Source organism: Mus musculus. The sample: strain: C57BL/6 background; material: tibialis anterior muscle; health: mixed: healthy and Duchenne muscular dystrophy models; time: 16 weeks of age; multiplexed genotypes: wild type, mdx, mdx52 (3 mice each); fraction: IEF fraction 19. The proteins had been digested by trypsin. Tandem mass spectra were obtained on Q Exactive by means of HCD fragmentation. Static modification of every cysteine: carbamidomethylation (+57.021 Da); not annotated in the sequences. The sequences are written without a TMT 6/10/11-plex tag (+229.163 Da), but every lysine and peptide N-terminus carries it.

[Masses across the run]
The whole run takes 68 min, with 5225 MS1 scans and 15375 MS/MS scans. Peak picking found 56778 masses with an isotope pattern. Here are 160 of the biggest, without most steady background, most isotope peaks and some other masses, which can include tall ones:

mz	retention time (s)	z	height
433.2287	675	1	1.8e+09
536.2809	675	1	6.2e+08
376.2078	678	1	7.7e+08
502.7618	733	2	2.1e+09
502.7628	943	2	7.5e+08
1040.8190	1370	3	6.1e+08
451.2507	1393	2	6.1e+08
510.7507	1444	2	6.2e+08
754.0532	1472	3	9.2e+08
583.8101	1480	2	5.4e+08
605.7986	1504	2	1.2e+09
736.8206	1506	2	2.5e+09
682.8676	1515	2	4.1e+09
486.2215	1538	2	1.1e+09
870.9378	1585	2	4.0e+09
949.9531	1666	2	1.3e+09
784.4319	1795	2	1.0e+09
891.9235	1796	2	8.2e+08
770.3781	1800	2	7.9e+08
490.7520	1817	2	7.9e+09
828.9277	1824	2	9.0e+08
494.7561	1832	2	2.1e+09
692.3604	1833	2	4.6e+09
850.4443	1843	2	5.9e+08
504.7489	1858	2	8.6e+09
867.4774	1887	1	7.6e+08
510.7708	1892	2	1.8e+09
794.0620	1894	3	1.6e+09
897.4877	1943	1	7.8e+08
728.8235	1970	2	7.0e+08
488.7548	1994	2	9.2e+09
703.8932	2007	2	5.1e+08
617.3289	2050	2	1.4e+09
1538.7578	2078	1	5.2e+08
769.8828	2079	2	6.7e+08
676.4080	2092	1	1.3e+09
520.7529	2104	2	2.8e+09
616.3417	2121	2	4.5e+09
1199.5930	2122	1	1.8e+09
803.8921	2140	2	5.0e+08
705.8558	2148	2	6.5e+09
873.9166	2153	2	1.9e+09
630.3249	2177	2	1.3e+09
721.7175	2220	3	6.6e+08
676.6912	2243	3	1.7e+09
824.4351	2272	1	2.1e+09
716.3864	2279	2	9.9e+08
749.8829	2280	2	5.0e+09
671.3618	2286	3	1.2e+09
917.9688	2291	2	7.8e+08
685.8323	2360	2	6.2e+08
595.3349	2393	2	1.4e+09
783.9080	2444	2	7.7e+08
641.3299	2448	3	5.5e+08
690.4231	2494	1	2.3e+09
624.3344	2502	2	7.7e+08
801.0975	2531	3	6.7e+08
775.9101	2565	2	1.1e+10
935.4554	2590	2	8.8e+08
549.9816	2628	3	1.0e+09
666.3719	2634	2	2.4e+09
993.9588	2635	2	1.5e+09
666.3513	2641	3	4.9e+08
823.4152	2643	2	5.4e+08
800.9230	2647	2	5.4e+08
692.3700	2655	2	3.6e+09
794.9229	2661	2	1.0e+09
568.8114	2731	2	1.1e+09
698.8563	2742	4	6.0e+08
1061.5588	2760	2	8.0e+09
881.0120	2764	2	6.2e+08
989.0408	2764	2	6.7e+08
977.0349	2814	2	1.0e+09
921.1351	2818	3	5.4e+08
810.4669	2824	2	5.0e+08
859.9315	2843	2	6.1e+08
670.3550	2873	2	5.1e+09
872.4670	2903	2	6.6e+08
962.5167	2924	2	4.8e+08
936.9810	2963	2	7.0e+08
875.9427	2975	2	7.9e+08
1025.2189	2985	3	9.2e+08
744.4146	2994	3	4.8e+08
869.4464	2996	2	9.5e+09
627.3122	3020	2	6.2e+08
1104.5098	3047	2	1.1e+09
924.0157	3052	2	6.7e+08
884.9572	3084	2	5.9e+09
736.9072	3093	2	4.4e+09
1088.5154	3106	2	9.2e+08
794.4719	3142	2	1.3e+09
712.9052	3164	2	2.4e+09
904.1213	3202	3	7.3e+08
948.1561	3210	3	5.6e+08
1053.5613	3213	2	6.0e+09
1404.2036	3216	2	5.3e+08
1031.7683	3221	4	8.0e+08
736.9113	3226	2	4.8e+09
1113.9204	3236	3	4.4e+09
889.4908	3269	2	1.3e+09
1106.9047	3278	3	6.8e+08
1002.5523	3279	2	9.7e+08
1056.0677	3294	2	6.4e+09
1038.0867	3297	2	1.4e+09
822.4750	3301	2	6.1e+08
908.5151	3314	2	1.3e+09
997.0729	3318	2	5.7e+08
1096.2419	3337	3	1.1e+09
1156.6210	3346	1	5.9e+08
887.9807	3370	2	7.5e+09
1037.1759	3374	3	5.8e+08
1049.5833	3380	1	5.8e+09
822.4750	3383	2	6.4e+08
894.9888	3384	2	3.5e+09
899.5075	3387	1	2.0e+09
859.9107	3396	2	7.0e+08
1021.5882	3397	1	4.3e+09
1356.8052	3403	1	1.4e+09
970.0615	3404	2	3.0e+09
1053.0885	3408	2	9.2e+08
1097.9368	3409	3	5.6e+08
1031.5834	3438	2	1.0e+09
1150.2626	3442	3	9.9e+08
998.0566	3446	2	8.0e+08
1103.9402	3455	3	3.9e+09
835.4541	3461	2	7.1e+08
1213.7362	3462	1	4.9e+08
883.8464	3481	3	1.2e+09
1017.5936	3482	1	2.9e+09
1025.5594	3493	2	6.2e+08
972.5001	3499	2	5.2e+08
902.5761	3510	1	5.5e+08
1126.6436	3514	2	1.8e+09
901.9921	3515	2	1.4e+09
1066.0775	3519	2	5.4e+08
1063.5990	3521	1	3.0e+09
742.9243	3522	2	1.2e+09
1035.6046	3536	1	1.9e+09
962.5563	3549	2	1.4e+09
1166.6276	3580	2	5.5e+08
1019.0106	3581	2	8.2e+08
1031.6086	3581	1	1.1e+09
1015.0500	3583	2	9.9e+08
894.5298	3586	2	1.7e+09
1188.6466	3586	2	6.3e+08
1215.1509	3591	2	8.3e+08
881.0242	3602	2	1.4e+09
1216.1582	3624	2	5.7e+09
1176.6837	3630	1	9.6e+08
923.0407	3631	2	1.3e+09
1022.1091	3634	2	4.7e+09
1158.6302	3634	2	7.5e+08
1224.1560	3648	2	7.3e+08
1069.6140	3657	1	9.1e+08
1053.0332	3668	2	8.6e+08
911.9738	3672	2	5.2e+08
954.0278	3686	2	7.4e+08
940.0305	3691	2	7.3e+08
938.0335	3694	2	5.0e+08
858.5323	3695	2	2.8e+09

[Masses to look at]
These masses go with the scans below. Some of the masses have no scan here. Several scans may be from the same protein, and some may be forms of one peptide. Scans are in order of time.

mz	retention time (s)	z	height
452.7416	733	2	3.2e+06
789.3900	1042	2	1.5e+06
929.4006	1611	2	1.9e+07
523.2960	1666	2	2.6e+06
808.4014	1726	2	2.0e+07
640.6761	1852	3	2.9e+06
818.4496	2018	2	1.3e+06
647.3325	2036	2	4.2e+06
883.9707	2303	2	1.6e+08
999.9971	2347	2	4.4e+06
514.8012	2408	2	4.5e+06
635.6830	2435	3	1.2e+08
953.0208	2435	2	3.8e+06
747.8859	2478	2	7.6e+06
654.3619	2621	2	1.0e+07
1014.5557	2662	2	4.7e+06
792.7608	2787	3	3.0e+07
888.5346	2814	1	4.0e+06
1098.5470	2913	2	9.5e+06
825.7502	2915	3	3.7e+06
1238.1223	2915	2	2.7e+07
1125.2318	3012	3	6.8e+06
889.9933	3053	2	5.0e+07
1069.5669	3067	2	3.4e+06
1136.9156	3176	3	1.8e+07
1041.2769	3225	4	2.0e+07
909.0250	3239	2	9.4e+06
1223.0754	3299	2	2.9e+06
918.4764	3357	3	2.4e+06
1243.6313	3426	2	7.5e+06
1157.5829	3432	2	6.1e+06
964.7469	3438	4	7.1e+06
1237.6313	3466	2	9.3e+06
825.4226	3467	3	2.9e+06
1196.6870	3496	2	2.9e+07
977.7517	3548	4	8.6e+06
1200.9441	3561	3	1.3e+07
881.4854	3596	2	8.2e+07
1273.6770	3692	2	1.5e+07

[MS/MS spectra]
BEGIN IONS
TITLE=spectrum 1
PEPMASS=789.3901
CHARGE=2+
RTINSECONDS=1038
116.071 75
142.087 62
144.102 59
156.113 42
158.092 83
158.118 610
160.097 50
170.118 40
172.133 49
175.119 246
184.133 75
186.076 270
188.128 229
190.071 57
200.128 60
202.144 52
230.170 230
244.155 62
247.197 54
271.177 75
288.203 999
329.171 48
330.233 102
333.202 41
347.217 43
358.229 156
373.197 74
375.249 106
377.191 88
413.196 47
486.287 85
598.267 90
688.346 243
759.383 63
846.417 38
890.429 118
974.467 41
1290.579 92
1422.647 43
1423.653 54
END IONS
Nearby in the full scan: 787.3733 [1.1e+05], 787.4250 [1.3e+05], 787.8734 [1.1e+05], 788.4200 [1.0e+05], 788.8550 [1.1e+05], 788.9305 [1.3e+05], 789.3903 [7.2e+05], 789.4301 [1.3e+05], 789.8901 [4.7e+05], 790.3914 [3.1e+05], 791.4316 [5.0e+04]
Fragment assignments: 175.119 y1, 288.203 y2, 890.429 y9, 358.229 b1, 486.287 b2, 688.346 b4, 759.383 b5, 846.417 b6, 974.467 b7, 1290.579 b11, 158.092 y1-NH3, 271.177 y2-NH3, 330.233 a1, 230.170 cleaved tag
First choice: QQSDASQGSGDLR (99%)
Source protein: S-adenosylmethionine decarboxylase proenzyme 1 (Amd1, P0DMN7) (or a close relative)

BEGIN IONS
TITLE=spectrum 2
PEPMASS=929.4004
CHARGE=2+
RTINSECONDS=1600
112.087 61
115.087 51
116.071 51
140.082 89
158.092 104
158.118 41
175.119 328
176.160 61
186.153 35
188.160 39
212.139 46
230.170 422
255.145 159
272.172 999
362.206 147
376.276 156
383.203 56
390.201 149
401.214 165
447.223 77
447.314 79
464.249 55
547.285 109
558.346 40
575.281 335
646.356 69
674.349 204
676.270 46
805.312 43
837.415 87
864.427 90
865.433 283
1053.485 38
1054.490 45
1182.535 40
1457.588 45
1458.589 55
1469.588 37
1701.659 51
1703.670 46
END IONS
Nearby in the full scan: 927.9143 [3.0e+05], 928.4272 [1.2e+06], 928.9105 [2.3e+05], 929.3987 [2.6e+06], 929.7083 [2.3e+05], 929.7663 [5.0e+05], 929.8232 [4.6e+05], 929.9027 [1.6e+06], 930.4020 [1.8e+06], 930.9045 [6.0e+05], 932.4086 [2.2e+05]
Fragment assignments: 175.119 y1, 272.172 y2, 401.214 y3, 676.270 y5, 805.312 y6, 390.201 b1, 447.223 b2, 575.281 b3, 674.349 b4, 837.415 b5, 1053.485 b7, 1182.535 b8, 1457.588 b10, 158.092 y1-NH3, 255.145 y2-NH3, 383.203 y3-H2O, 362.206 a1, 547.285 a3, 646.356 a4, 112.087 imm. R-NH3, 230.170 cleaved tag, 1054.490 b7 M+1, 1458.589 b10 M+1
First choice: CGQVYSEECDEPR (99%)
Source protein: Nebulin-related-anchoring protein (Nrap, Q80XB4)

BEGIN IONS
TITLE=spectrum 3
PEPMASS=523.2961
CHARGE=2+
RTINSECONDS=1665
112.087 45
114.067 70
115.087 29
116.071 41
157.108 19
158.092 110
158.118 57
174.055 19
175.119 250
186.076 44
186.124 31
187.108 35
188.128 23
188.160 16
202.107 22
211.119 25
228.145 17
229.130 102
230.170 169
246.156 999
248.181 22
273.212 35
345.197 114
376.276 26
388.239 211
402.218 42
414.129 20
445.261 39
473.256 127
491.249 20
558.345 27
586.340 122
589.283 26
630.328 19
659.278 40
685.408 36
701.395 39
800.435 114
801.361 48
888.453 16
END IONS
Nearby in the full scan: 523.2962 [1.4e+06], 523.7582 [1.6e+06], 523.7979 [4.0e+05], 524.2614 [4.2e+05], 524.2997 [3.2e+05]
Fragment assignments: 175.119 y1, 246.156 y2, 701.395 y7, 345.197 b1, 402.218 b2, 473.256 b3, 586.340 b4, 685.408 b5, 800.435 b6, 157.108 y1-H2O, 158.092 y1-NH3, 228.145 y2-H2O, 229.130 y2-NH3, 445.261 a3, 558.345 a4, 112.087 imm. R-NH3, 230.170 cleaved tag
First choice: N(deam)GALVDAR (99%)
Source protein: Ankyrin-2 (Ank2, Q8C8R3)

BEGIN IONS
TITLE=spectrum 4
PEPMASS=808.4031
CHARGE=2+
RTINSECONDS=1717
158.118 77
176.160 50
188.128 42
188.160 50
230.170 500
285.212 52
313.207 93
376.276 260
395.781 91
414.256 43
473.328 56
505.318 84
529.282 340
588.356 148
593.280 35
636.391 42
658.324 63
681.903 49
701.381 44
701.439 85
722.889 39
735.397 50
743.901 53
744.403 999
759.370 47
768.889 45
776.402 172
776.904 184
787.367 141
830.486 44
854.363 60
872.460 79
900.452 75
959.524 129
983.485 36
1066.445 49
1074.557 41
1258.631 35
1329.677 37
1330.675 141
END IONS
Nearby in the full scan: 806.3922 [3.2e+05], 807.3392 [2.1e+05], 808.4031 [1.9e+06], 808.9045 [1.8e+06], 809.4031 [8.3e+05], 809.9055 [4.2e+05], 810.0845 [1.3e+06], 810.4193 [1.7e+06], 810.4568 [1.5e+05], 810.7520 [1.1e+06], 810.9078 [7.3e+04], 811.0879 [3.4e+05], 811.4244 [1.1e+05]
Fragment assignments: 376.276 y1, 505.318 y2, 593.280 b3, 588.356 y3-CH4SO, 701.439 y4-CH4SO, 830.486 y5-CH4SO, 959.524 y6-CH4SO, 1074.557 y7-CH4SO, 414.256 b2-CH4SO, 529.282 b3-CH4SO, 658.324 b4-CH4SO, 787.367 b5-CH4SO, 900.452 b6-CH4SO, 776.402 precursor-CH4SO²⁺, 230.170 cleaved tag, 776.904 precursor-CH4SO²⁺ M+1
First choice: M(ox)TDEEIM(ox)EK (90%)
Source protein: Serine/threonine-protein kinase PAK 2 (Pak2, Q8CIN4)

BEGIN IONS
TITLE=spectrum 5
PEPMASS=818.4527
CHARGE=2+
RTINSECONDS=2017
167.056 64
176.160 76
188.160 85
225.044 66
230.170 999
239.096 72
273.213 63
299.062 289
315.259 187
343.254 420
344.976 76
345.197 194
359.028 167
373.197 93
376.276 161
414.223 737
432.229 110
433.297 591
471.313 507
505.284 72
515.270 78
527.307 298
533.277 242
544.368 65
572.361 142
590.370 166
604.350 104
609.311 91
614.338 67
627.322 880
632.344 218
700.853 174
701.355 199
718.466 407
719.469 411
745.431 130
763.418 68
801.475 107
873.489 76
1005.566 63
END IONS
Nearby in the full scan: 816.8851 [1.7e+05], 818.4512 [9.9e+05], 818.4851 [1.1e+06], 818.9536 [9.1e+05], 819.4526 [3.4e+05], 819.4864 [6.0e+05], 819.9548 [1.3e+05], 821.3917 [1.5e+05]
Fragment assignments: 376.276 y1, 433.297 y2, 763.418 y5, 345.197 b1, 432.229 b2, 533.277 b3, 632.344 b4, 745.431 b5, 873.489 b6, 414.223 b2-H2O, 515.270 b3-H2O, 614.338 b4-H2O, 505.284 a3, 604.350 a4, 230.170 cleaved tag
First choice: DSTVLQNTDGK (99%)
Source protein: Lactotransferrin (Ltf, P08071)

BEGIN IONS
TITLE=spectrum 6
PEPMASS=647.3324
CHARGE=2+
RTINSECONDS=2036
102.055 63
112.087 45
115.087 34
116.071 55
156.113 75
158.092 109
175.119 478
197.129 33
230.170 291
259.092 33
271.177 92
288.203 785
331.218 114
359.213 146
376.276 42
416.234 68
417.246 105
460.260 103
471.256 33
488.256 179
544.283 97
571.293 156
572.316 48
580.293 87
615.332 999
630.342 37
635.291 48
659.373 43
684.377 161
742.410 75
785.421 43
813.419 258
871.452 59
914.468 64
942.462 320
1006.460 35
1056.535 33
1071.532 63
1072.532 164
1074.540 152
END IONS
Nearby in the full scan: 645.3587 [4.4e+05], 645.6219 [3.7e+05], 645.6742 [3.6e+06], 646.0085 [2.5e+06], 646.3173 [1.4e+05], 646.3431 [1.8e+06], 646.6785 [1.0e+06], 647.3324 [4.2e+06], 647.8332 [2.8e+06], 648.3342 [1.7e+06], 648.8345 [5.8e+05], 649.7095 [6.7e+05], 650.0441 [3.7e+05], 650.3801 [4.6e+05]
Fragment assignments: 175.119 y1, 288.203 y2, 417.246 y3, 659.373 y5, 359.213 b1, 488.256 b2, 635.291 b3, 1006.460 b6, 158.092 y1-NH3, 271.177 y2-NH3, 742.410 y6-CH4SO, 871.452 y7-CH4SO, 571.293 b3-CH4SO, 684.377 b4-CH4SO, 813.419 b5-CH4SO, 942.462 b6-CH4SO, 331.218 a1, 460.260 a2, 615.332 precursor-CH4SO²⁺, 102.055 imm. E, 112.087 imm. R-NH3, 230.170 cleaved tag
First choice: EEM(ox)LEEIR (99%)
Source protein: Isoform 2 of Leucine-rich repeat flightless-interacting protein 1 (Lrrfip1, Q3UZ39-2) (or a close relative)

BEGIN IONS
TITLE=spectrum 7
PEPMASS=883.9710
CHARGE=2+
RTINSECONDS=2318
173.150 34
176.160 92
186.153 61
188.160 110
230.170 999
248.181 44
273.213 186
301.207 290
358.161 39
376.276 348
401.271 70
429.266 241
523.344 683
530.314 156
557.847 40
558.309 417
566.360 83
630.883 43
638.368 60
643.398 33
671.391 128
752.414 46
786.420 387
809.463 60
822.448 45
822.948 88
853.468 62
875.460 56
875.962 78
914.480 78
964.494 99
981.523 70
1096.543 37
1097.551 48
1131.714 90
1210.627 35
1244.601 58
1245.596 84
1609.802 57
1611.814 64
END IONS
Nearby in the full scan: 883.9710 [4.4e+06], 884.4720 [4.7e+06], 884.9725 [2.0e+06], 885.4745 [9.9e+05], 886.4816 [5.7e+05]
Fragment assignments: 376.276 y1, 523.344 y2, 638.368 y3, 752.414 y4, 853.468 y5, 981.523 y6, 1096.543 y7, 301.207 b1, 429.266 b2, 558.309 b3, 671.391 b4, 786.420 b5, 914.480 b6, 1244.601 b9, 964.494 y6-NH3, 273.213 a1, 401.271 a2, 530.314 a3, 643.398 a4, 875.460 precursor-NH3²⁺, 358.161 int(EID), 230.170 cleaved tag, 875.962 precursor-NH3²⁺ M+1, 1097.551 y7 M+1, 1245.596 b9 M+1
First choice: AQEIDQTNDFK (99%)
Source protein: Isovaleryl-CoA dehydrogenase, mitochondrial (Ivd, Q9JHI5)

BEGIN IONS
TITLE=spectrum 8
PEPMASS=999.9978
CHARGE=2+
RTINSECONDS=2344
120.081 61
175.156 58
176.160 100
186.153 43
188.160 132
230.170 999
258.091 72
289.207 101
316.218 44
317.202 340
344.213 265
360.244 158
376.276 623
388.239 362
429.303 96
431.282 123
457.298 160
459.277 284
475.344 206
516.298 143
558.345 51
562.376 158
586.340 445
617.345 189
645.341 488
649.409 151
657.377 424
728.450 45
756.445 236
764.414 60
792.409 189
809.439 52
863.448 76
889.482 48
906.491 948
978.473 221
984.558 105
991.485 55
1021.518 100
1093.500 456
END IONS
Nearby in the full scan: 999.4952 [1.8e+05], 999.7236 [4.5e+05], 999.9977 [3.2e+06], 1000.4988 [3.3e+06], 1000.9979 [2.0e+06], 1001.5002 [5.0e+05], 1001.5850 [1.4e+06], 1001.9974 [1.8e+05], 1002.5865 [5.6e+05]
Fragment assignments: 376.276 y1, 475.344 y2, 562.376 y3, 649.409 y4, 809.439 y5, 906.491 y6, 1021.518 y7, 317.202 b1, 388.239 b2, 459.277 b3, 516.298 b4, 645.341 b5, 792.409 b6, 863.448 b7, 978.473 b8, 1093.500 b9, 289.207 a1, 360.244 a2, 431.282 a3, 617.345 a5, 764.414 a6, 991.485 precursor-NH3²⁺, 258.091 int(PC), 120.081 imm. F, 230.170 cleaved tag
First choice: SAAGEFADDPCSSVK (99%)
Source protein: Catenin alpha-1 (Ctnna1, P26231)

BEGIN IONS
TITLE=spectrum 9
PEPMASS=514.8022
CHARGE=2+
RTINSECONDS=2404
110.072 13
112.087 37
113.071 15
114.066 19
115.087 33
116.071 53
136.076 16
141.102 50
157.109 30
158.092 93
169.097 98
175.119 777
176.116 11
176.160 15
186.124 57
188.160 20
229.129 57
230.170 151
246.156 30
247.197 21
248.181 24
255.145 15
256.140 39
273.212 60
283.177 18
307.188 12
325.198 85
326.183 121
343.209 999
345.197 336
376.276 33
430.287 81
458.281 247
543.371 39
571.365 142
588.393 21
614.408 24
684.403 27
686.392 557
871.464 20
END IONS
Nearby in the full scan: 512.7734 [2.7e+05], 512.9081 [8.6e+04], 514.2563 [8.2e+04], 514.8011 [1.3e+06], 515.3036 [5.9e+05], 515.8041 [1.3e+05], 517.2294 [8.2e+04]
Fragment assignments: 175.119 y1, 246.156 y2, 343.209 y3, 684.403 y6, 345.197 b1, 458.281 b2, 571.365 b3, 686.392 b4, 157.109 y1-H2O, 158.092 y1-NH3, 229.129 y2-NH3, 325.198 y3-H2O, 326.183 y3-NH3, 430.287 a2, 543.371 a3, 141.102 int(PA-CO), 169.097 int(PA), 112.087 imm. R-NH3, 230.170 cleaved tag
First choice: DLLDPAR (99%)
Source protein: E3 ubiquitin-protein transferase MAEA (Maea, Q4VC33)

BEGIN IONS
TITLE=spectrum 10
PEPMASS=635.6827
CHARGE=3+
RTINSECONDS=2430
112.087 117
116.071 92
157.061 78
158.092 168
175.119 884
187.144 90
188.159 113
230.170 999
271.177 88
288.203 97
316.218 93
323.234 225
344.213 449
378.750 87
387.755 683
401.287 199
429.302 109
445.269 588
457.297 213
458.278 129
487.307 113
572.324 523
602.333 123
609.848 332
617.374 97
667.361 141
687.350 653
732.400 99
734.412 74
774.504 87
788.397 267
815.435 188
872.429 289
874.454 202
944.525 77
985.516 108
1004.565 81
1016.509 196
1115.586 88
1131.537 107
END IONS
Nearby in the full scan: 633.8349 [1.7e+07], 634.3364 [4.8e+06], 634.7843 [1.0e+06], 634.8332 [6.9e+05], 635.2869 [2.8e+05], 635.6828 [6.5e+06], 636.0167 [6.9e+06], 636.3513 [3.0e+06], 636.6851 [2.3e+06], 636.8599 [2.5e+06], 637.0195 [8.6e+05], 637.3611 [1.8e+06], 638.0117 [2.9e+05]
Fragment assignments: 175.119 y1, 288.203 y2, 323.234 y3²⁺, 774.504 y4, 387.755 y4²⁺, 445.269 y5²⁺, 1004.565 y6, 609.848 y8²⁺, 667.361 y9²⁺, 344.213 b1, 457.297 b2, 572.324 b3, 687.350 b4, 788.397 b5, 1016.509 b7, 1131.537 b8, 158.092 y1-NH3, 271.177 y2-NH3, 378.750 y4-H2O²⁺, 316.218 a1, 429.302 a2, 487.307 int(EK), 602.333 int(DEK), 112.087 imm. R-NH3, 230.170 cleaved tag
First choice: NLDDTIDDEKLR (99%)
Source protein: Polyadenylate-binding protein (Pabpc4, Q6PHQ9)

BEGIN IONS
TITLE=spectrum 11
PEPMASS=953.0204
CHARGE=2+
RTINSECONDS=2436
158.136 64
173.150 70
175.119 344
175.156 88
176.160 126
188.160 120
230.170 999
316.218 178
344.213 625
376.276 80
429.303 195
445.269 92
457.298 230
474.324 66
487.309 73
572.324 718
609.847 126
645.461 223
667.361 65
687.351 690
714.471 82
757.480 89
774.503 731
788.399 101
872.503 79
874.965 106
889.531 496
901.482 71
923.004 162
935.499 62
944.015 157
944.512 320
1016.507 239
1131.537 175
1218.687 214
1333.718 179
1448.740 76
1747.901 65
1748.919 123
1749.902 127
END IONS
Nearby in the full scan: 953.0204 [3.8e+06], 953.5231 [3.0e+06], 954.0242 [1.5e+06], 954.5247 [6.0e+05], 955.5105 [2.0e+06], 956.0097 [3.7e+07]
The same neutral mass as scan 10, at another charge and at about the same time. The peaks in common include that scan's b4, b5, b7, b8, y1, y4, y8²⁺ and y9²⁺.
Fragment assignments: 175.119 y1, 645.461 y3, 774.503 y4, 889.531 y5, 1218.687 y8, 609.847 y8²⁺, 1333.718 y9, 667.361 y9²⁺, 1448.740 y10, 344.213 b1, 457.298 b2, 572.324 b3, 687.351 b4, 788.399 b5, 901.482 b6, 1016.507 b7, 1131.537 b8, 757.480 y4-NH3, 872.503 y5-NH3, 316.218 a1, 429.303 a2, 944.015 precursor-H2O²⁺, 944.512 precursor-NH3²⁺, 487.309 int(EK), 230.170 cleaved tag
First choice: NLDDTIDDEKLR (99%)
Source protein: Polyadenylate-binding protein (Pabpc4, Q6PHQ9)

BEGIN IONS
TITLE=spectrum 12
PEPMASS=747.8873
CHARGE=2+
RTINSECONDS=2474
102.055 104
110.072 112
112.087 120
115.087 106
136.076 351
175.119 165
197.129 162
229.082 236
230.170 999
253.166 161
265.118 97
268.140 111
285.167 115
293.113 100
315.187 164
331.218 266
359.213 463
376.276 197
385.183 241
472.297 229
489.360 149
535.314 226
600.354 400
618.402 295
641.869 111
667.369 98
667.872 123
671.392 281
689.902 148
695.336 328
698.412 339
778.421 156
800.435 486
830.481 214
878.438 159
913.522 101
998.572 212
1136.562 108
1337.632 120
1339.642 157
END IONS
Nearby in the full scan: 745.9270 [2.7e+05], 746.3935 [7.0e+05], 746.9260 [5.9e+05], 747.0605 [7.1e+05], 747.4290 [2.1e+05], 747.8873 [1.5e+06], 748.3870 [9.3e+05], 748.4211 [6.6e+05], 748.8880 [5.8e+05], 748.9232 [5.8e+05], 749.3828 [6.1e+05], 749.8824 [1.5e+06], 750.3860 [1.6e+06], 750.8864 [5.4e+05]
Fragment assignments: 695.336 y5, 1136.562 y9, 359.213 b1, 472.297 b2, 600.354 b3, 671.392 b4, 800.435 b5, 913.522 b6, 535.314 b7²⁺, 331.218 a1, 102.055 imm. E, 112.087 imm. R-NH3, 136.076 imm. Y, 230.170 cleaved tag
First choice: ELQAEIRYED (99%)
Source protein: Protein C19orf12 homolog (Q8WUR0)

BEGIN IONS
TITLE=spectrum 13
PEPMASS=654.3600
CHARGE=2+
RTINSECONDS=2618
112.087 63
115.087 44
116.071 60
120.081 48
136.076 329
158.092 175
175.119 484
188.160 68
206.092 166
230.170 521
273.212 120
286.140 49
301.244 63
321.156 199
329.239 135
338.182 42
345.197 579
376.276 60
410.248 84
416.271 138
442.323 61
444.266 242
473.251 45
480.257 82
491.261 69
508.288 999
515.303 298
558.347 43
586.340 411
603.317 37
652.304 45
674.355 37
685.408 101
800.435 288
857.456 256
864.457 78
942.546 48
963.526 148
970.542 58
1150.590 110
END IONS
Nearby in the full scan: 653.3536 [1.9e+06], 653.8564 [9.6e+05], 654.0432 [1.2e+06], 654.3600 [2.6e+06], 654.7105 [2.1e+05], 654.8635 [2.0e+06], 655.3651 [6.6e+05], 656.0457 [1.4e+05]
Fragment assignments: 175.119 y1, 338.182 y2, 508.288 y4, 864.457 y8, 963.526 y9, 345.197 b1, 444.266 b2, 515.303 b3, 586.340 b4, 685.408 b5, 800.435 b6, 857.456 b7, 970.542 b8, 158.092 y1-NH3, 321.156 y2-NH3, 491.261 y4-NH3, 416.271 a2, 558.347 a4, 942.546 a8, 286.140 int(AVN(deam)), 112.087 imm. R-NH3, 136.076 imm. Y, 230.170 cleaved tag
First choice: DVAAVN(deam)GLYR (99%)
Source protein: ER membrane protein complex subunit 10 (Emc10, Q3TAS6)

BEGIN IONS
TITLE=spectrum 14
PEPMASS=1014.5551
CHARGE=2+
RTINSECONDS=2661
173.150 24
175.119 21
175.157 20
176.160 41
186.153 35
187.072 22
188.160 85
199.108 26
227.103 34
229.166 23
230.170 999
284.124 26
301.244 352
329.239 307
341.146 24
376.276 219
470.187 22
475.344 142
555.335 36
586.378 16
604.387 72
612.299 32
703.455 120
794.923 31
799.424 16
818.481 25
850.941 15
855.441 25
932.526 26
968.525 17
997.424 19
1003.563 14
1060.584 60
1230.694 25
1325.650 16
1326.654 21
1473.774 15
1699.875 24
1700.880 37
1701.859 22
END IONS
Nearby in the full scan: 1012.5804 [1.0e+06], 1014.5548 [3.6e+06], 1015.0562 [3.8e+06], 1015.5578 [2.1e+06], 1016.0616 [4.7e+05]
Fragment assignments: 376.276 y1, 475.344 y2, 604.387 y3, 703.455 y4, 818.481 y5, 932.526 y6, 1003.563 y7, 1060.584 y8, 1230.694 y10, 1473.774 y13, 1699.875 y15, 329.239 b1, 555.335 b3, 855.441 b7, 968.525 b8, 1325.650 b12, 586.378 y3-H2O, 301.244 a1, 187.072 int(EG), 199.108 int(PE-CO), 227.103 int(PE), 284.124 int(PEG), 341.146 int(PEGG), 470.187 int(PEGGE), 230.170 cleaved tag, 1326.654 b12 M+1, 1700.880 y15 M+1
First choice: VPEGGEGIGANDVEVK (99%)
Source protein: Dystonin (Dst, Q91ZU6)

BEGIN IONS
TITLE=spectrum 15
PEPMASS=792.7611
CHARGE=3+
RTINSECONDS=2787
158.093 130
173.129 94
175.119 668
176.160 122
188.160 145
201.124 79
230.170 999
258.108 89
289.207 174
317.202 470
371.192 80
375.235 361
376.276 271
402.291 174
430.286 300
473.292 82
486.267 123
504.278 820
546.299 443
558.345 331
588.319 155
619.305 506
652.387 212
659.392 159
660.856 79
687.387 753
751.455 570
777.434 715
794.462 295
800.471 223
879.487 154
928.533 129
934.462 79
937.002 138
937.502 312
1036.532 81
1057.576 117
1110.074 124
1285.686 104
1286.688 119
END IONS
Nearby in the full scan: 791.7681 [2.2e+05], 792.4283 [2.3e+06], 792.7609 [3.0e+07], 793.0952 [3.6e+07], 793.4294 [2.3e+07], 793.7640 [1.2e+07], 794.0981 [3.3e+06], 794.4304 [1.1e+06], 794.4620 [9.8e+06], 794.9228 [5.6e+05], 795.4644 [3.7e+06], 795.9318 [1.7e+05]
Fragment assignments: 175.119 y1, 375.235 y3, 504.278 y4, 619.305 y5, 546.299 y7²⁺, 317.202 b1, 430.286 b2, 558.345 b3, 687.387 b4, 800.471 b5, 928.533 b6, 1057.576 b7, 1285.686 b9, 879.487 b11²⁺, 937.002 b12²⁺, 158.093 y1-NH3, 486.267 y4-H2O, 1036.532 b14-NH3²⁺, 289.207 a1, 402.291 a2, 659.392 a4, 173.129 int(SL-CO), 201.124 int(SL), 258.108 int(QE), 371.192 int(IQE), 473.292 int(DK), 588.319 int(DKD), 230.170 cleaved tag, 1286.688 b9 M+1
First choice: SIQEIQELDKDDESLR (99%)
Source protein: Rho GDP-dissociation inhibitor 1 (Arhgdia, Q99PT1)

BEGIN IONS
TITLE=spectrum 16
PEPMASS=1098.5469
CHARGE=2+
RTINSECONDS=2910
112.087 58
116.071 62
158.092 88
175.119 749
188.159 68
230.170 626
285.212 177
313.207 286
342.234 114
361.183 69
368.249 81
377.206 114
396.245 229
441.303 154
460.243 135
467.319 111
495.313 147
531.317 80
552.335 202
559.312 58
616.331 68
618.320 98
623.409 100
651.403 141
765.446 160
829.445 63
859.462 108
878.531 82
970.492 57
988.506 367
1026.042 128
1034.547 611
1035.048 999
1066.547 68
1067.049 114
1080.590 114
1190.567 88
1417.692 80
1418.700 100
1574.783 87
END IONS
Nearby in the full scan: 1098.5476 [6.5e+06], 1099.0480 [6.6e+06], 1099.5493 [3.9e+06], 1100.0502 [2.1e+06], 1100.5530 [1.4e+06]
Fragment assignments: 175.119 y1, 361.183 y3, 618.320 y6, 859.462 y8, 988.506 y9, 1190.567 y11, 1417.692 y13, 377.206 b1, 158.092 y1-NH3, 970.492 y9-H2O, 460.243 b2-CH4SO, 559.312 b3-CH4SO, 616.331 b4-CH4SO, 829.445 b6-CH4SO, 1066.547 precursor-CH4SO²⁺, 112.087 imm. R-NH3, 230.170 cleaved tag, 1067.049 precursor-CH4SO²⁺ M+1, 1418.700 y13 M+1
First choice: M(ox)M(ox)VGVNISDEQLGSIADR (90%)
Source protein: Calcineurin B homologous protein 1 (Chp1, P61022)

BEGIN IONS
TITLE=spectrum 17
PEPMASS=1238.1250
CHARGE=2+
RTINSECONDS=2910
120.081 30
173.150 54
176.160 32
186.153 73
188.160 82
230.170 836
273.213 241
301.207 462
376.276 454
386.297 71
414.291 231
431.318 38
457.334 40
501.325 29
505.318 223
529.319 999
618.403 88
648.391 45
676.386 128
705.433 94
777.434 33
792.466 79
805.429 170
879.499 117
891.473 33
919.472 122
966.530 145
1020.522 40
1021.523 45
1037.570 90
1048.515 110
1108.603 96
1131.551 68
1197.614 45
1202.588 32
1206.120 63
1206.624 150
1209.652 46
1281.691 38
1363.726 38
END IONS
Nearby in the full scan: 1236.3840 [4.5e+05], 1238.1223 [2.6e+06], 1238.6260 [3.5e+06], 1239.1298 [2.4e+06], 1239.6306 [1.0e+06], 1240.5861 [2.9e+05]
Fragment assignments: 376.276 y1, 505.318 y2, 618.403 y3, 705.433 y4, 792.466 y5, 879.499 y6, 966.530 y7, 1037.570 y8, 1108.603 y9, 1209.652 y10, 301.207 b1, 414.291 b2, 529.319 b3, 676.386 b4, 805.429 b5, 919.472 b6, 1048.515 b7, 1363.726 y12-CH4SO, 1131.551 b8-CH4SO, 1202.588 b9-CH4SO, 273.213 a1, 386.297 a2, 501.325 a3, 648.391 a4, 777.434 a5, 891.473 a6, 1020.522 a7, 1206.120 precursor-CH4SO²⁺, 120.081 imm. F, 230.170 cleaved tag, 1021.523 a7 M+1, 1206.624 precursor-CH4SO²⁺ M+1
First choice: ALDFENEM(ox)ATAASSSSLEK (99%)
Source protein: Actin, alpha skeletal muscle (Acta1, P68134) (or a close relative)

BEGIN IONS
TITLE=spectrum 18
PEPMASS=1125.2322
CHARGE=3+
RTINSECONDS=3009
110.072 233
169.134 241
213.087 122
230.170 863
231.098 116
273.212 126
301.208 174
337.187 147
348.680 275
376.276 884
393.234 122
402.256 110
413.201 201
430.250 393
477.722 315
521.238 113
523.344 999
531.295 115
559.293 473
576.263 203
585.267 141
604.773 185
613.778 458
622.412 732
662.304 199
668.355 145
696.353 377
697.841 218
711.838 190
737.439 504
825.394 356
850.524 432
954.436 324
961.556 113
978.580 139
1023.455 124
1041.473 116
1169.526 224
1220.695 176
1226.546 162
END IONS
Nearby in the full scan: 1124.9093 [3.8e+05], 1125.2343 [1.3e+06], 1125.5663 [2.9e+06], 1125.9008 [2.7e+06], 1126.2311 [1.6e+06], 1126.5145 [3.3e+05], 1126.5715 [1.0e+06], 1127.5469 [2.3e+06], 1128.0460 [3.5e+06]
Fragment assignments: 376.276 y1, 523.344 y2, 622.412 y3, 737.439 y4, 850.524 y5, 978.580 y6, 301.208 b1, 430.250 b2, 559.293 b3, 696.353 b4, 348.680 b4²⁺, 825.394 b5, 413.201 b5²⁺, 954.436 b6, 477.722 b6²⁺, 1041.473 b7, 521.238 b7²⁺, 1169.526 b8, 585.267 b8²⁺, 1226.546 b9, 613.778 b9²⁺, 662.304 b10²⁺, 711.838 b11²⁺, 961.556 y6-NH3, 1023.455 b7-H2O, 576.263 b8-H2O²⁺, 604.773 b9-H2O²⁺, 273.212 a1, 402.256 a2, 531.295 a3, 668.355 a4, 213.087 int(TE-H2O), 231.098 int(TE), 110.072 imm. H, 230.170 cleaved tag
First choice: AEEHEESQGPVGTETETINQQLDVFK (99%)
Source protein: Dystonin (Dst, Q91ZU6)

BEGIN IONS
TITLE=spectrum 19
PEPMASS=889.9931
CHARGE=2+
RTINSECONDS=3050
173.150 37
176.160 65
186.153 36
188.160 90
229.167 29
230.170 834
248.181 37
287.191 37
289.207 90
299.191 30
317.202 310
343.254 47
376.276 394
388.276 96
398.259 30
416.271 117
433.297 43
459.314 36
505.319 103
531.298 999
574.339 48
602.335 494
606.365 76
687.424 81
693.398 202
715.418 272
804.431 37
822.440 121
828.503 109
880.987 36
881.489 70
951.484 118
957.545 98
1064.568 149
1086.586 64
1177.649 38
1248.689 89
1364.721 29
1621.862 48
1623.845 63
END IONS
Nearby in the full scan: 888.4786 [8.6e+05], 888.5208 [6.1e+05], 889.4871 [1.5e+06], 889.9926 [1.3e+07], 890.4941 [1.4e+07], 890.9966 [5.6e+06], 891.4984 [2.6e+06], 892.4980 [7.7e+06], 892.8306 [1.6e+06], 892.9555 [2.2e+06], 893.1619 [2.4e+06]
Fragment assignments: 376.276 y1, 505.319 y2, 606.365 y3, 693.398 y4, 822.440 y5, 951.484 y6, 1064.568 y7, 1177.649 y8, 1248.689 y9, 317.202 b1, 416.271 b2, 531.298 b3, 602.335 b4, 715.418 b5, 828.503 b6, 957.545 b7, 1086.586 b8, 804.431 y5-H2O, 398.259 b2-H2O, 289.207 a1, 388.276 a2, 574.339 a4, 687.424 a5, 880.987 precursor-H2O²⁺, 230.170 cleaved tag, 881.489 precursor-H2O²⁺ M+1
First choice: SVDAILEESTEK (99%)
Source protein: Ubiquitin carboxyl-terminal hydrolase 47 (Usp47, Q8BY87)

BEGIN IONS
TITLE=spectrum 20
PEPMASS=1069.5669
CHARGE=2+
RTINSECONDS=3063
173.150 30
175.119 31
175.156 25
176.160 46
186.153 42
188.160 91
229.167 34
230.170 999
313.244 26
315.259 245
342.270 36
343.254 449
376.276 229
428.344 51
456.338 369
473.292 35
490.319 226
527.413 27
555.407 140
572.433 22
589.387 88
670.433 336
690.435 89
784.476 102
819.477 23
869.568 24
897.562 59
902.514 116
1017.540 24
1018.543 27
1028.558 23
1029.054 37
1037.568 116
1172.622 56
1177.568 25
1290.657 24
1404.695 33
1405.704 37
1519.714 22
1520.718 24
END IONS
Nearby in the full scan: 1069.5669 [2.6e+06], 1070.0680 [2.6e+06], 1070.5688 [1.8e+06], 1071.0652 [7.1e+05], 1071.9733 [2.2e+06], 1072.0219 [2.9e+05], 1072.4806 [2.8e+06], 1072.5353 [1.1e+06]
Fragment assignments: 376.276 y1, 490.319 y2, 589.387 y3, 690.435 y4, 819.477 y5, 343.254 b1, 456.338 b2, 555.407 b3, 670.433 b4, 784.476 b5, 897.562 b6, 1172.622 b8, 473.292 y2-NH3, 902.514 y6-CH4SO, 1017.540 y7-CH4SO, 1177.568 y8-CH4SO, 1290.657 y9-CH4SO, 1404.695 y10-CH4SO, 315.259 a1, 428.344 a2, 527.413 a3, 869.568 a6, 1037.568 precursor-CH4SO²⁺, 230.170 cleaved tag, 1018.543 y7-CH4SO M+1, 1405.704 y10-CH4SO M+1
First choice: ILVDNLCDM(ox)ETVNK (99%)
Source protein: Protein phosphatase 1 regulatory subunit 12A (Ppp1r12a, Q9DBR7)

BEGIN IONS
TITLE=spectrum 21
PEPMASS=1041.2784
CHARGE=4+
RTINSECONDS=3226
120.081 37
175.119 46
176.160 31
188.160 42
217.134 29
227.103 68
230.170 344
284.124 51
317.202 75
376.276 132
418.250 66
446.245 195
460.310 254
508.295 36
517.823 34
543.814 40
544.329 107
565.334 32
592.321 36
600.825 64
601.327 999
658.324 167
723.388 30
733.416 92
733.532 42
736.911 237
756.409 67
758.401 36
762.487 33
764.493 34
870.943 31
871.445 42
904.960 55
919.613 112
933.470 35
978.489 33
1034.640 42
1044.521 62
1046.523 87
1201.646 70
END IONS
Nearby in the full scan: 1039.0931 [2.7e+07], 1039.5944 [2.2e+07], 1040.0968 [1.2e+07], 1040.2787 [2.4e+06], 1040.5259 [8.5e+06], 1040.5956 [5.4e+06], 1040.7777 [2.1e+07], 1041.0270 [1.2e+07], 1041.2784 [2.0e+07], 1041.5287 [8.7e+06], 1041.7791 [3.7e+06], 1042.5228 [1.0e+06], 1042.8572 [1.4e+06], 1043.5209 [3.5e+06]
Fragment assignments: 376.276 y1, 733.532 y2, 919.613 y3, 460.310 y3²⁺, 1034.640 y4, 517.823 y4²⁺, 733.416 y8²⁺, 870.943 y10²⁺, 317.202 b1, 446.245 b2, 658.324 b4, 508.295 b5²⁺, 543.814 b6²⁺, 1201.646 b7, 601.327 b7²⁺, 723.388 b9²⁺, 904.960 b12²⁺, 933.470 b13²⁺, 1046.523 b15²⁺, 592.321 b7-H2O²⁺, 418.250 a2, 227.103 int(EP), 284.124 int(ADP), 544.329 int(DKA), 756.409 int(PDKAD), 120.081 imm. F, 230.170 cleaved tag, 871.445 y10²⁺ M+1
First choice: SEPDKADPFSFEGPEIVDCDGCTIDWKK via the M+3 peak (99%)
Source protein: Nucleosome assembly protein 1-like 4 (Nap1l4, Q78ZA7)

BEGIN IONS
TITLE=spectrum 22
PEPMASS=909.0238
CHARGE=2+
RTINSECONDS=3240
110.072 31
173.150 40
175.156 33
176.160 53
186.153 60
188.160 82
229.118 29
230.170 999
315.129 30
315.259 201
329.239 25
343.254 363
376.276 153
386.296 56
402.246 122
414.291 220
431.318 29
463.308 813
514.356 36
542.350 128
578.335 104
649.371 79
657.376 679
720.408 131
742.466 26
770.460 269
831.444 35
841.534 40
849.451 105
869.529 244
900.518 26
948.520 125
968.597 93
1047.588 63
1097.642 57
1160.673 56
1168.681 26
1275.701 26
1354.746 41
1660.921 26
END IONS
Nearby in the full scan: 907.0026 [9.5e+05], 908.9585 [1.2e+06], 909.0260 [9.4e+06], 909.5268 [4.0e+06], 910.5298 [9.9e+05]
Fragment assignments: 376.276 y1, 463.308 y2, 578.335 y3, 649.371 y4, 720.408 y5, 849.451 y6, 948.520 y7, 1047.588 y8, 1160.673 y9, 1275.701 y10, 343.254 b1, 414.291 b2, 542.350 b3, 657.376 b4, 770.460 b5, 869.529 b6, 968.597 b7, 1097.642 b8, 1168.681 b9, 1354.746 b11, 831.444 y6-H2O, 315.259 a1, 386.296 a2, 514.356 a3, 742.466 a5, 841.534 a6, 900.518 precursor-NH3²⁺, 229.118 int(DL), 315.129 int(AQD), 230.170 cleaved tag
First choice: LAQDLVVEAADSK (99%)
Source protein: Dystonin (Dst, Q91ZU6)

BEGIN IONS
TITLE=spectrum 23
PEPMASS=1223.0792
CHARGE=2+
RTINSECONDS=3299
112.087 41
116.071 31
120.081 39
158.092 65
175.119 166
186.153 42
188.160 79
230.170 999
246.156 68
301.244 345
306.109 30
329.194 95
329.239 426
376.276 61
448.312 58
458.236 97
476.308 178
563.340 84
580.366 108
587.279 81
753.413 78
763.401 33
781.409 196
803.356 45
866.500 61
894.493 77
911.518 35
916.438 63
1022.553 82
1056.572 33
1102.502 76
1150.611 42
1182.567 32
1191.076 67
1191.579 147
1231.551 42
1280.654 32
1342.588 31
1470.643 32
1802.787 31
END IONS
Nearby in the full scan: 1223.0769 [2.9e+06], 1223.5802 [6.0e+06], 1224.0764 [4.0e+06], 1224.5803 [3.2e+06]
Fragment assignments: 175.119 y1, 246.156 y2, 329.239 b1, 476.308 b2, 563.340 b3, 781.409 b4, 894.493 b5, 1022.553 b6, 1150.611 b7, 158.092 y1-NH3, 329.194 y3-CH4SO, 458.236 y4-CH4SO, 587.279 y5-CH4SO, 803.356 y7-CH4SO, 916.438 y8-CH4SO, 1102.502 y10-CH4SO, 1231.551 y11-CH4SO, 763.401 b4-H2O, 301.244 a1, 448.312 a2, 753.413 a4, 866.500 a5, 1191.076 precursor-CH4SO²⁺, 306.109 int(SW(diox)), 112.087 imm. R-NH3, 120.081 imm. F, 230.170 cleaved tag, 1191.579 precursor-CH4SO²⁺ M+1
First choice: VFSW(diox)LQQEGELSEEEM(ox)AR (90%)
Source protein: Trifunctional purine biosynthetic protein adenosine-3 (Gart, Q64737)

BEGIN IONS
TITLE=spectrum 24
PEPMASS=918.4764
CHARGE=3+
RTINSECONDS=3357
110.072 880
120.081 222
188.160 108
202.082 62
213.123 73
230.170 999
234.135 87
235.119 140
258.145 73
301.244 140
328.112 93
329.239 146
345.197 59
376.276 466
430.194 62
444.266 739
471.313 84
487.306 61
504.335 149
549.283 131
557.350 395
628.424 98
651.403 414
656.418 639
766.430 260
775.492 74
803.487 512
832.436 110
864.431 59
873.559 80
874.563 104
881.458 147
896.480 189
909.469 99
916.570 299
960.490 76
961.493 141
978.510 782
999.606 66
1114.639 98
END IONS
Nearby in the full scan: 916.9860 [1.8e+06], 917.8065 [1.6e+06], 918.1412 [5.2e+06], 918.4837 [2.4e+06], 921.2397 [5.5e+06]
Fragment assignments: 376.276 y1, 504.335 y2, 651.403 y3, 766.430 y4, 881.458 y5, 978.510 y6, 329.239 b1, 444.266 b2, 557.350 b3, 656.418 b4, 803.487 b5, 916.570 b6, 487.306 y2-NH3, 864.431 y5-NH3, 960.490 y6-H2O, 549.283 y7-H2O²⁺, 999.606 b7-CH4SO, 1114.639 b8-CH4SO, 301.244 a1, 628.424 a4, 775.492 a5, 896.480 precursor-CH4SO³⁺, 202.082 int(SN), 235.119 int(HP), 328.112 int(PDD), 110.072 imm. H, 120.081 imm. F, 230.170 cleaved tag, 961.493 y6-H2O M+1
First choice: VDLVFLM(ox)DGSNSIHPDDFQK via the M+2 peak (90%) / VDLVFLMDGSNSIH(ox)PDDFQK via the M+2 peak (5%)
Source protein: Collagen alpha-6(VI) chain (Col6a6, Q8C6K9)

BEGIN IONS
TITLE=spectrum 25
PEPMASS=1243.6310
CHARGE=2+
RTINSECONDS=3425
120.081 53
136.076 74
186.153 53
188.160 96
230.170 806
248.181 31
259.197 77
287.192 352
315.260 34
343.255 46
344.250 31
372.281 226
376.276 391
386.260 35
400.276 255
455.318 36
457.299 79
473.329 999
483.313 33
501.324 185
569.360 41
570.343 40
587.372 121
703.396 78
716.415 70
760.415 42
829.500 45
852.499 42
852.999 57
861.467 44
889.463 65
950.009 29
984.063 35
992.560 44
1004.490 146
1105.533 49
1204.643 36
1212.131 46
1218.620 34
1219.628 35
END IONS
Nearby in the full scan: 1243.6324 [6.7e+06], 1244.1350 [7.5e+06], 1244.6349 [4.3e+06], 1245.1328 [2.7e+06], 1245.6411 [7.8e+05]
Fragment assignments: 376.276 y1, 473.329 y2, 587.372 y3, 716.415 y4, 829.500 y5, 992.560 y6, 287.192 b1, 400.276 b2, 501.324 b3, 703.396 b4, 760.415 b5, 889.463 b6, 1004.490 b7, 1105.533 b8, 1218.620 b9, 455.318 y2-H2O, 569.360 y3-H2O, 570.343 y3-NH3, 1204.643 y8-CH4SO, 483.313 b3-H2O, 259.197 a1, 372.281 a2, 861.467 a6, 136.076 imm. Y, 230.170 cleaved tag, 1219.628 b9 M+1
First choice: GITW(ox)GEDTLM(ox)EYLENPK (90%)
Source protein: Cytochrome c, somatic (Cycs, P62897)

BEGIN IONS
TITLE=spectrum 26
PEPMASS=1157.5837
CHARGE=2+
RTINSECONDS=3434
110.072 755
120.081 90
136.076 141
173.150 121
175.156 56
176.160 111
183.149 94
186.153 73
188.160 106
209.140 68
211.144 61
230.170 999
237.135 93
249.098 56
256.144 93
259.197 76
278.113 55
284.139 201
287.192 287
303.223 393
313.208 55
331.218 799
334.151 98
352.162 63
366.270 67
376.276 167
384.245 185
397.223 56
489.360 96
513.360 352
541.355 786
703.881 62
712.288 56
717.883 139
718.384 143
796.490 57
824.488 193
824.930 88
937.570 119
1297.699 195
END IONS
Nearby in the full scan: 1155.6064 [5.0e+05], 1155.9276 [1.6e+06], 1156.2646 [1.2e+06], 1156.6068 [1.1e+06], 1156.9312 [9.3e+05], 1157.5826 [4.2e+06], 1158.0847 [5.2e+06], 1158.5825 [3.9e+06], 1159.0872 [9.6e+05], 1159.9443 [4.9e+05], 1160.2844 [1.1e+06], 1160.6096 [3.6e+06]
Fragment assignments: 331.218 b1, 541.355 b3, 824.488 b5, 937.570 b6, 1297.699 b10, 717.883 b11²⁺, 824.930 b13²⁺, 303.223 a1, 513.360 a3, 796.490 a5, 183.149 int(PI-CO), 209.140 int(HV-CO), 211.144 int(PI), 237.135 int(HV), 256.144 int(PW-CO), 278.113 int(YN), 284.139 int(PW), 352.162 int(HVD), 397.223 int(IPW), 110.072 imm. H, 136.076 imm. Y, 230.170 cleaved tag, 718.384 b11²⁺ M+1
First choice: TPIPWLSSGEHVDYNVDVG (80%)
Source protein: Myozenin-1 (Myoz1, Q9JK37), if the peptide is right

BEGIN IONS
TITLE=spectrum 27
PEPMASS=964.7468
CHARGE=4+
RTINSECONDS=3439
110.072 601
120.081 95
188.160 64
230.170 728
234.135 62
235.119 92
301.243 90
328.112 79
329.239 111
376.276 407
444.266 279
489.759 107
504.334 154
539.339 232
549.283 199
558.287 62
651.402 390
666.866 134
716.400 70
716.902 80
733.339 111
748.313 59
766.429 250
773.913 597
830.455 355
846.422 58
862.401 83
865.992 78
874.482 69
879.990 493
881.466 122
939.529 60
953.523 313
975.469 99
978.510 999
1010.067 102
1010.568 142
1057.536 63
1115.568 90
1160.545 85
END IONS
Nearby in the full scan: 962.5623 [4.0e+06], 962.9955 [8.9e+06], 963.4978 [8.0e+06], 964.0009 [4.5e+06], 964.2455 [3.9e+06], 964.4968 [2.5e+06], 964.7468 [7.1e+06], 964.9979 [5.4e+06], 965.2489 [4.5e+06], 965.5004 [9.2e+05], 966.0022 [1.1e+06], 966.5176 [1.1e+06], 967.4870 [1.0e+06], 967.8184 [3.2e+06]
Fragment assignments: 376.276 y1, 504.334 y2, 651.402 y3, 766.429 y4, 978.510 y6, 489.759 y6²⁺, 1115.568 y7, 558.287 y7²⁺, 329.239 b1, 444.266 b2, 733.339 b4, 846.422 b5, 975.469 b6, 666.866 b7²⁺, 716.400 b8²⁺, 773.913 b9²⁺, 830.455 b10²⁺, 879.990 b11²⁺, 953.523 b12²⁺, 1010.067 b13²⁺, 549.283 y7-H2O²⁺, 301.243 a1, 235.119 int(HP), 328.112 int(PDD), 110.072 imm. H, 120.081 imm. F, 230.170 cleaved tag, 716.902 b8²⁺ M+1, 1010.568 b13²⁺ M+1
First choice: VDCEIEKVDLVFLM(ox)DGSNSIHPDDFQK via the M+2 peak (95%)
Source protein: Collagen alpha-6(VI) chain (Col6a6, Q8C6K9)

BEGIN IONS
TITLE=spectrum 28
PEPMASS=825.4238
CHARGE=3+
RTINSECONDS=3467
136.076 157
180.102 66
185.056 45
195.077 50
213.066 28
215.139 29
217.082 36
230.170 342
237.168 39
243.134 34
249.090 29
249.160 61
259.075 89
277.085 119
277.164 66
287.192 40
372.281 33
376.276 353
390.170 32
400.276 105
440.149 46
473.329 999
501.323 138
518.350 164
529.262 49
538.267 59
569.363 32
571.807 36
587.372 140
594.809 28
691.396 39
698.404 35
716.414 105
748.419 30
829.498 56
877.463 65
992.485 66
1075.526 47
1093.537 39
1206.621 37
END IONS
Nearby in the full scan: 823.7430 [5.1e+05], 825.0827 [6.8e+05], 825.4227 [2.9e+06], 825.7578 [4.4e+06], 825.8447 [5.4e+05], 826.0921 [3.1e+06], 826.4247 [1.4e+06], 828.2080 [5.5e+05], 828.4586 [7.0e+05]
Against scan 25, the neutral mass is about 12.00 Da lighter. Shared peaks include scan 25's b1, b2, b3, y1, y2, y3, y4 and y5. Shifted by that mass: that scan's b4 to 691.396, b5 to 748.419, b6 to 877.463, b7 to 992.485, b8 to 1093.537.
Fragment assignments: 376.276 y1, 473.329 y2, 237.168 y2²⁺, 587.372 y3, 716.414 y4, 829.498 y5, 287.192 b1, 400.276 b2, 501.323 b3, 691.396 b4, 748.419 b5, 877.463 b6, 992.485 b7, 1093.537 b8, 1206.621 b9, 569.363 y3-H2O, 698.404 y4-H2O, 1075.526 b8-H2O, 372.281 a2, 215.139 int(IT), 217.082 int(DT), 243.134 int(LE), 249.090 int(M(ox)E-CO), 259.075 int(M(ox)E-H2O), 277.085 int(M(ox)E), 390.170 int(LM(ox)E), 440.149 int(M(ox)EY), 136.076 imm. Y, 230.170 cleaved tag
First choice: GITW(kyn)GEDTLM(ox)EYLENPK (90%)
Source protein: Cytochrome c, somatic (Cycs, P62897)

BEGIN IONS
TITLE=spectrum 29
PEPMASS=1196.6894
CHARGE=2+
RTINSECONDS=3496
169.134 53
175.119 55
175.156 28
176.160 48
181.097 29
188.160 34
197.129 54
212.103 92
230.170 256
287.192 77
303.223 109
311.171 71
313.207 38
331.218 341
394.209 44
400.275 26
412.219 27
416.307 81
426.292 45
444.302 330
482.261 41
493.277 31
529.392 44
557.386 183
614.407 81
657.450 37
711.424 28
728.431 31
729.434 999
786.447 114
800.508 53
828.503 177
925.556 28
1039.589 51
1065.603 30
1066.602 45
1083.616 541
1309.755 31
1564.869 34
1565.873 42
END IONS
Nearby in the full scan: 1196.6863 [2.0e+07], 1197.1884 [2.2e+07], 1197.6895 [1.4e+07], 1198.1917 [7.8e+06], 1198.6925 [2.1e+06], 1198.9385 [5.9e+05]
Fragment assignments: 175.119 y1, 786.447 y7, 1083.616 y10, 1564.869 y15, 331.218 b1, 444.302 b2, 557.386 b3, 614.407 b4, 729.434 b5, 828.503 b6, 925.556 b7, 1309.755 b11, 1065.603 y10-H2O, 426.292 b2-H2O, 711.424 b5-H2O, 303.223 a1, 416.307 a2, 529.392 a3, 800.508 a6, 169.134 int(VP-CO), 197.129 int(VP), 212.103 int(PN), 311.171 int(VPN), 412.219 int(TVPN), 482.261 int(PVVAD), 230.170 cleaved tag, 1565.873 y15 M+1
First choice: TLLGDVPVVADPTVPNVTVTR (99%)
Source protein: Rho GDP-dissociation inhibitor 2 (Arhgdib, Q61599)

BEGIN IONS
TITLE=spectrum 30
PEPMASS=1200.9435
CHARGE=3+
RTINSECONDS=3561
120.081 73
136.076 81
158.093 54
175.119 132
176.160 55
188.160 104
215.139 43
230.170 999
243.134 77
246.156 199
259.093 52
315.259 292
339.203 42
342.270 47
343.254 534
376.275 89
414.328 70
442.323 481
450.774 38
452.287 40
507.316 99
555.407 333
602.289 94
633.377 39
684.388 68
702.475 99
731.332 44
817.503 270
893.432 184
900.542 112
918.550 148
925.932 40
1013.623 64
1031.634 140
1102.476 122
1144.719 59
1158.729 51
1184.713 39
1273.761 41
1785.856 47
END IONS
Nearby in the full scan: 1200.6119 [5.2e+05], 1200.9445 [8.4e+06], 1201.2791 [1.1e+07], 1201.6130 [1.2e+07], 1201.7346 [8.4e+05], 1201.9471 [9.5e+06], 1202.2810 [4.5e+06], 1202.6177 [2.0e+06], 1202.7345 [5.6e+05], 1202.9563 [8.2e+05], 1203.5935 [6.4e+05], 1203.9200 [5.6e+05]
Fragment assignments: 175.119 y1, 246.156 y2, 343.254 b1, 442.323 b2, 555.407 b3, 702.475 b4, 817.503 b5, 918.550 b6, 1031.634 b7, 1144.719 b8, 1273.761 b9, 158.093 y1-NH3, 602.289 y6-CH4SO, 731.332 y7-CH4SO, 1102.476 y10-CH4SO, 1785.856 y14-CH4SO, 900.542 b6-H2O, 1013.623 b7-H2O, 315.259 a1, 414.328 a2, 215.139 int(TL), 243.134 int(LE), 259.093 int(EE), 684.388 int(PNKD), 120.081 imm. F, 136.076 imm. Y, 230.170 cleaved tag
First choice: IVLFDTLLEEYSVPNKDNQEESGM(ox)EAR (90%)
Source protein: CAAX prenyl protease 1 homolog (Zmpste24, Q80W54)

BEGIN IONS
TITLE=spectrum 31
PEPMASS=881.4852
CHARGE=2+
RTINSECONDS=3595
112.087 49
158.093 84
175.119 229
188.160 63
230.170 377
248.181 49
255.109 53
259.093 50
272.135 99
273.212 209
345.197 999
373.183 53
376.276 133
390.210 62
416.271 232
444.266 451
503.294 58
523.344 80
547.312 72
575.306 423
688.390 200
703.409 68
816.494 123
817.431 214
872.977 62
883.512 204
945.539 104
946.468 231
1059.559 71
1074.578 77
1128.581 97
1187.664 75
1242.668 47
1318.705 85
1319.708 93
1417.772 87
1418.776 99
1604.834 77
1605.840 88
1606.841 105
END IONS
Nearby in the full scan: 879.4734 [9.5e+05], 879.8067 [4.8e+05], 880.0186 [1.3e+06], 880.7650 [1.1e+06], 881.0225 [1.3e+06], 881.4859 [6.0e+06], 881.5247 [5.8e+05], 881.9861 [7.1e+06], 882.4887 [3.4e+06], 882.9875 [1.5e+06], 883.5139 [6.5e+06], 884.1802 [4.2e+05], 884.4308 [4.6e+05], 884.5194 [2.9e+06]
Fragment assignments: 175.119 y1, 390.210 y3, 503.294 y4, 703.409 y6, 816.494 y7, 945.539 y8, 1074.578 y9, 1187.664 y10, 1318.705 y11, 1417.772 y12, 345.197 b1, 444.266 b2, 575.306 b3, 688.390 b4, 817.431 b5, 946.468 b6, 1059.559 b7, 158.093 y1-NH3, 272.135 y2-NH3, 373.183 y3-NH3, 1128.581 b8-H2O, 416.271 a2, 547.312 a3, 872.977 precursor-NH3²⁺, 259.093 int(EE), 112.087 imm. R-NH3, 230.170 cleaved tag, 1319.708 y11 M+1, 1418.776 y12 M+1
First choice: DVMLEELSLLTNR (99%)
Source protein: Myozenin-1 (Myoz1, Q9JK37)

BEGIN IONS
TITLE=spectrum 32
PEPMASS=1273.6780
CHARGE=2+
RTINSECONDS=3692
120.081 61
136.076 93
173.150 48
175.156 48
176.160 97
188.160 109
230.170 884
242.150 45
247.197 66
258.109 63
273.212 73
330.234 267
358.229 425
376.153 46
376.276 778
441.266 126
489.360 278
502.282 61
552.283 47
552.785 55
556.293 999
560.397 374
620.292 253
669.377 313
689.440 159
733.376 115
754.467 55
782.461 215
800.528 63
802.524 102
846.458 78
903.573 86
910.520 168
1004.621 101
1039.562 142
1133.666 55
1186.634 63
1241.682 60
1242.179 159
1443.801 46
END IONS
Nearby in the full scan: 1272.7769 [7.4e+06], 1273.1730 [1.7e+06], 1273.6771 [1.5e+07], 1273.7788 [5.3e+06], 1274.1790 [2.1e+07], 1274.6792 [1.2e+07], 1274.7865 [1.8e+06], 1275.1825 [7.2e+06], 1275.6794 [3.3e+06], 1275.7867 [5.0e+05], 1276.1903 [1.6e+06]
Fragment assignments: 376.276 y1, 489.360 y2, 560.397 y3, 689.440 y4, 802.524 y5, 903.573 y6, 1004.621 y7, 1133.666 y8, 1443.801 y10, 358.229 b1, 620.292 b3, 733.376 b4, 846.458 b5, 441.266 b2-CH4SO, 556.293 b3-CH4SO, 669.377 b4-CH4SO, 782.461 b5-CH4SO, 910.520 b6-CH4SO, 1039.562 b7-CH4SO, 1186.634 b8-CH4SO, 330.234 a1, 1241.682 precursor-CH4SO²⁺, 242.150 int(LQ), 258.109 int(QE), 376.153 int(M(ox)DL), 120.081 imm. F, 136.076 imm. Y, 230.170 cleaved tag, 1242.179 precursor-CH4SO²⁺ M+1
First choice: QM(ox)DLLQEFYETTLEALK (99%)
Source protein: COP9 signalosome complex subunit 2 (Cops2, P61202)

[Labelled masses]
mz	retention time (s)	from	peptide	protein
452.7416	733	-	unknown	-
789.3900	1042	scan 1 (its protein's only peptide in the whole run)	QQSDASQGSGDLR	Amd1 (or a close relative) (rests on one peptide)
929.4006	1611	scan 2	CGQVYSEECDEPR	Nrap
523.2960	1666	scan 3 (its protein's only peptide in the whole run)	N(deam)GALVDAR	Ank2 (rests on one peptide)
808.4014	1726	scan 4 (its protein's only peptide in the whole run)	M(ox)TDEEIM(ox)EK	Pak2 (rests on one peptide)
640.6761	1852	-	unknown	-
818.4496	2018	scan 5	DSTVLQNTDGK	Ltf
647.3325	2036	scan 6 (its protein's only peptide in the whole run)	EEM(ox)LEEIR	Lrrfip1 (or a close relative) (rests on one peptide)
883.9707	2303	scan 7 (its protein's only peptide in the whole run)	AQEIDQTNDFK	Ivd (rests on one peptide)
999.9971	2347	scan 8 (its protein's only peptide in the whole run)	SAAGEFADDPCSSVK	Ctnna1 (rests on one peptide)
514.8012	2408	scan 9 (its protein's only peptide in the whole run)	DLLDPAR	Maea (rests on one peptide)
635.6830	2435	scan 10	NLDDTIDDEKLR	Pabpc4
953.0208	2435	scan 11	NLDDTIDDEKLR	Pabpc4
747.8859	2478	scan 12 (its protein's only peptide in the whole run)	ELQAEIRYED	Protein C19orf12 homolog (Q8WUR0) (rests on one peptide)
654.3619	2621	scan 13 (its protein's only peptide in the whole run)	DVAAVN(deam)GLYR	Emc10 (rests on one peptide)
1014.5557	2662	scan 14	VPEGGEGIGANDVEVK	Dst
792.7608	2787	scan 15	SIQEIQELDKDDESLR	Arhgdia
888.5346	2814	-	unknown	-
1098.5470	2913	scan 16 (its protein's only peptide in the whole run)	M(ox)M(ox)VGVNISDEQLGSIADR	Chp1 (rests on one peptide)
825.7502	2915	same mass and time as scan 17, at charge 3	ALDFENEM(ox)ATAASSSSLEK	Acta1 (or a close relative)
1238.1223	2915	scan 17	ALDFENEM(ox)ATAASSSSLEK	Acta1 (or a close relative)
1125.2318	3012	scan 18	AEEHEESQGPVGTETETINQQLDVFK	Dst
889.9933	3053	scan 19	SVDAILEESTEK	Usp47
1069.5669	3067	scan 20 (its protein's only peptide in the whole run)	ILVDNLCDM(ox)ETVNK	Ppp1r12a (rests on one peptide)
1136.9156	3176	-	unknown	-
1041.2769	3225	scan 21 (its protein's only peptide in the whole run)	SEPDKADPFSFEGPEIVDCDGCTIDWKK via the M+3 peak	Nap1l4 (rests on one peptide)
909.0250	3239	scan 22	LAQDLVVEAADSK	Dst
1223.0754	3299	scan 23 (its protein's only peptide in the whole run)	VFSW(diox)LQQEGELSEEEM(ox)AR	Gart (rests on one peptide)
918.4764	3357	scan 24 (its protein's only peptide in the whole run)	VDLVFLM(ox)DGSNSIHPDDFQK via the M+2 peak (site uncertain)	Col6a6 (rests on one peptide)
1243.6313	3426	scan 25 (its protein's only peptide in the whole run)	GITW(ox)GEDTLM(ox)EYLENPK	Cycs (rests on one peptide)
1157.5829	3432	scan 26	TPIPWLSSGEHVDYNVDVG (uncertain)	Myoz1, if the peptide is right
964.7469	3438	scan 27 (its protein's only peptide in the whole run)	VDCEIEKVDLVFLM(ox)DGSNSIHPDDFQK via the M+2 peak	Col6a6 (rests on one peptide)
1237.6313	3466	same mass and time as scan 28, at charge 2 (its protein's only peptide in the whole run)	GITW(kyn)GEDTLM(ox)EYLENPK	Cycs (rests on one peptide)
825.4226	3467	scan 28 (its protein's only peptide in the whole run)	GITW(kyn)GEDTLM(ox)EYLENPK	Cycs (rests on one peptide)
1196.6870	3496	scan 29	TLLGDVPVVADPTVPNVTVTR	Arhgdib
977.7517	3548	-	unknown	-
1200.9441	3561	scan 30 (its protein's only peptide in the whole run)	IVLFDTLLEEYSVPNKDNQEESGM(ox)EAR	Zmpste24 (rests on one peptide)
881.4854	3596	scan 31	DVMLEELSLLTNR	Myoz1
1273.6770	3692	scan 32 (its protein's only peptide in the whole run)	QM(ox)DLLQEFYETTLEALK	Cops2 (rests on one peptide)

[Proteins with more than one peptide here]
- Scans 14, 18 and 22: 3 peptides of Dystonin (Dst, Q91ZU6). These scans cover residues 257-272, 5055-5067 and 5231-5256 of its 7393 residues.
- Scans 24 and 27: 2 peptides of Collagen alpha-6(VI) chain (Col6a6, Q8C6K9). These scans cover residues 991-1017 of its 2265 residues.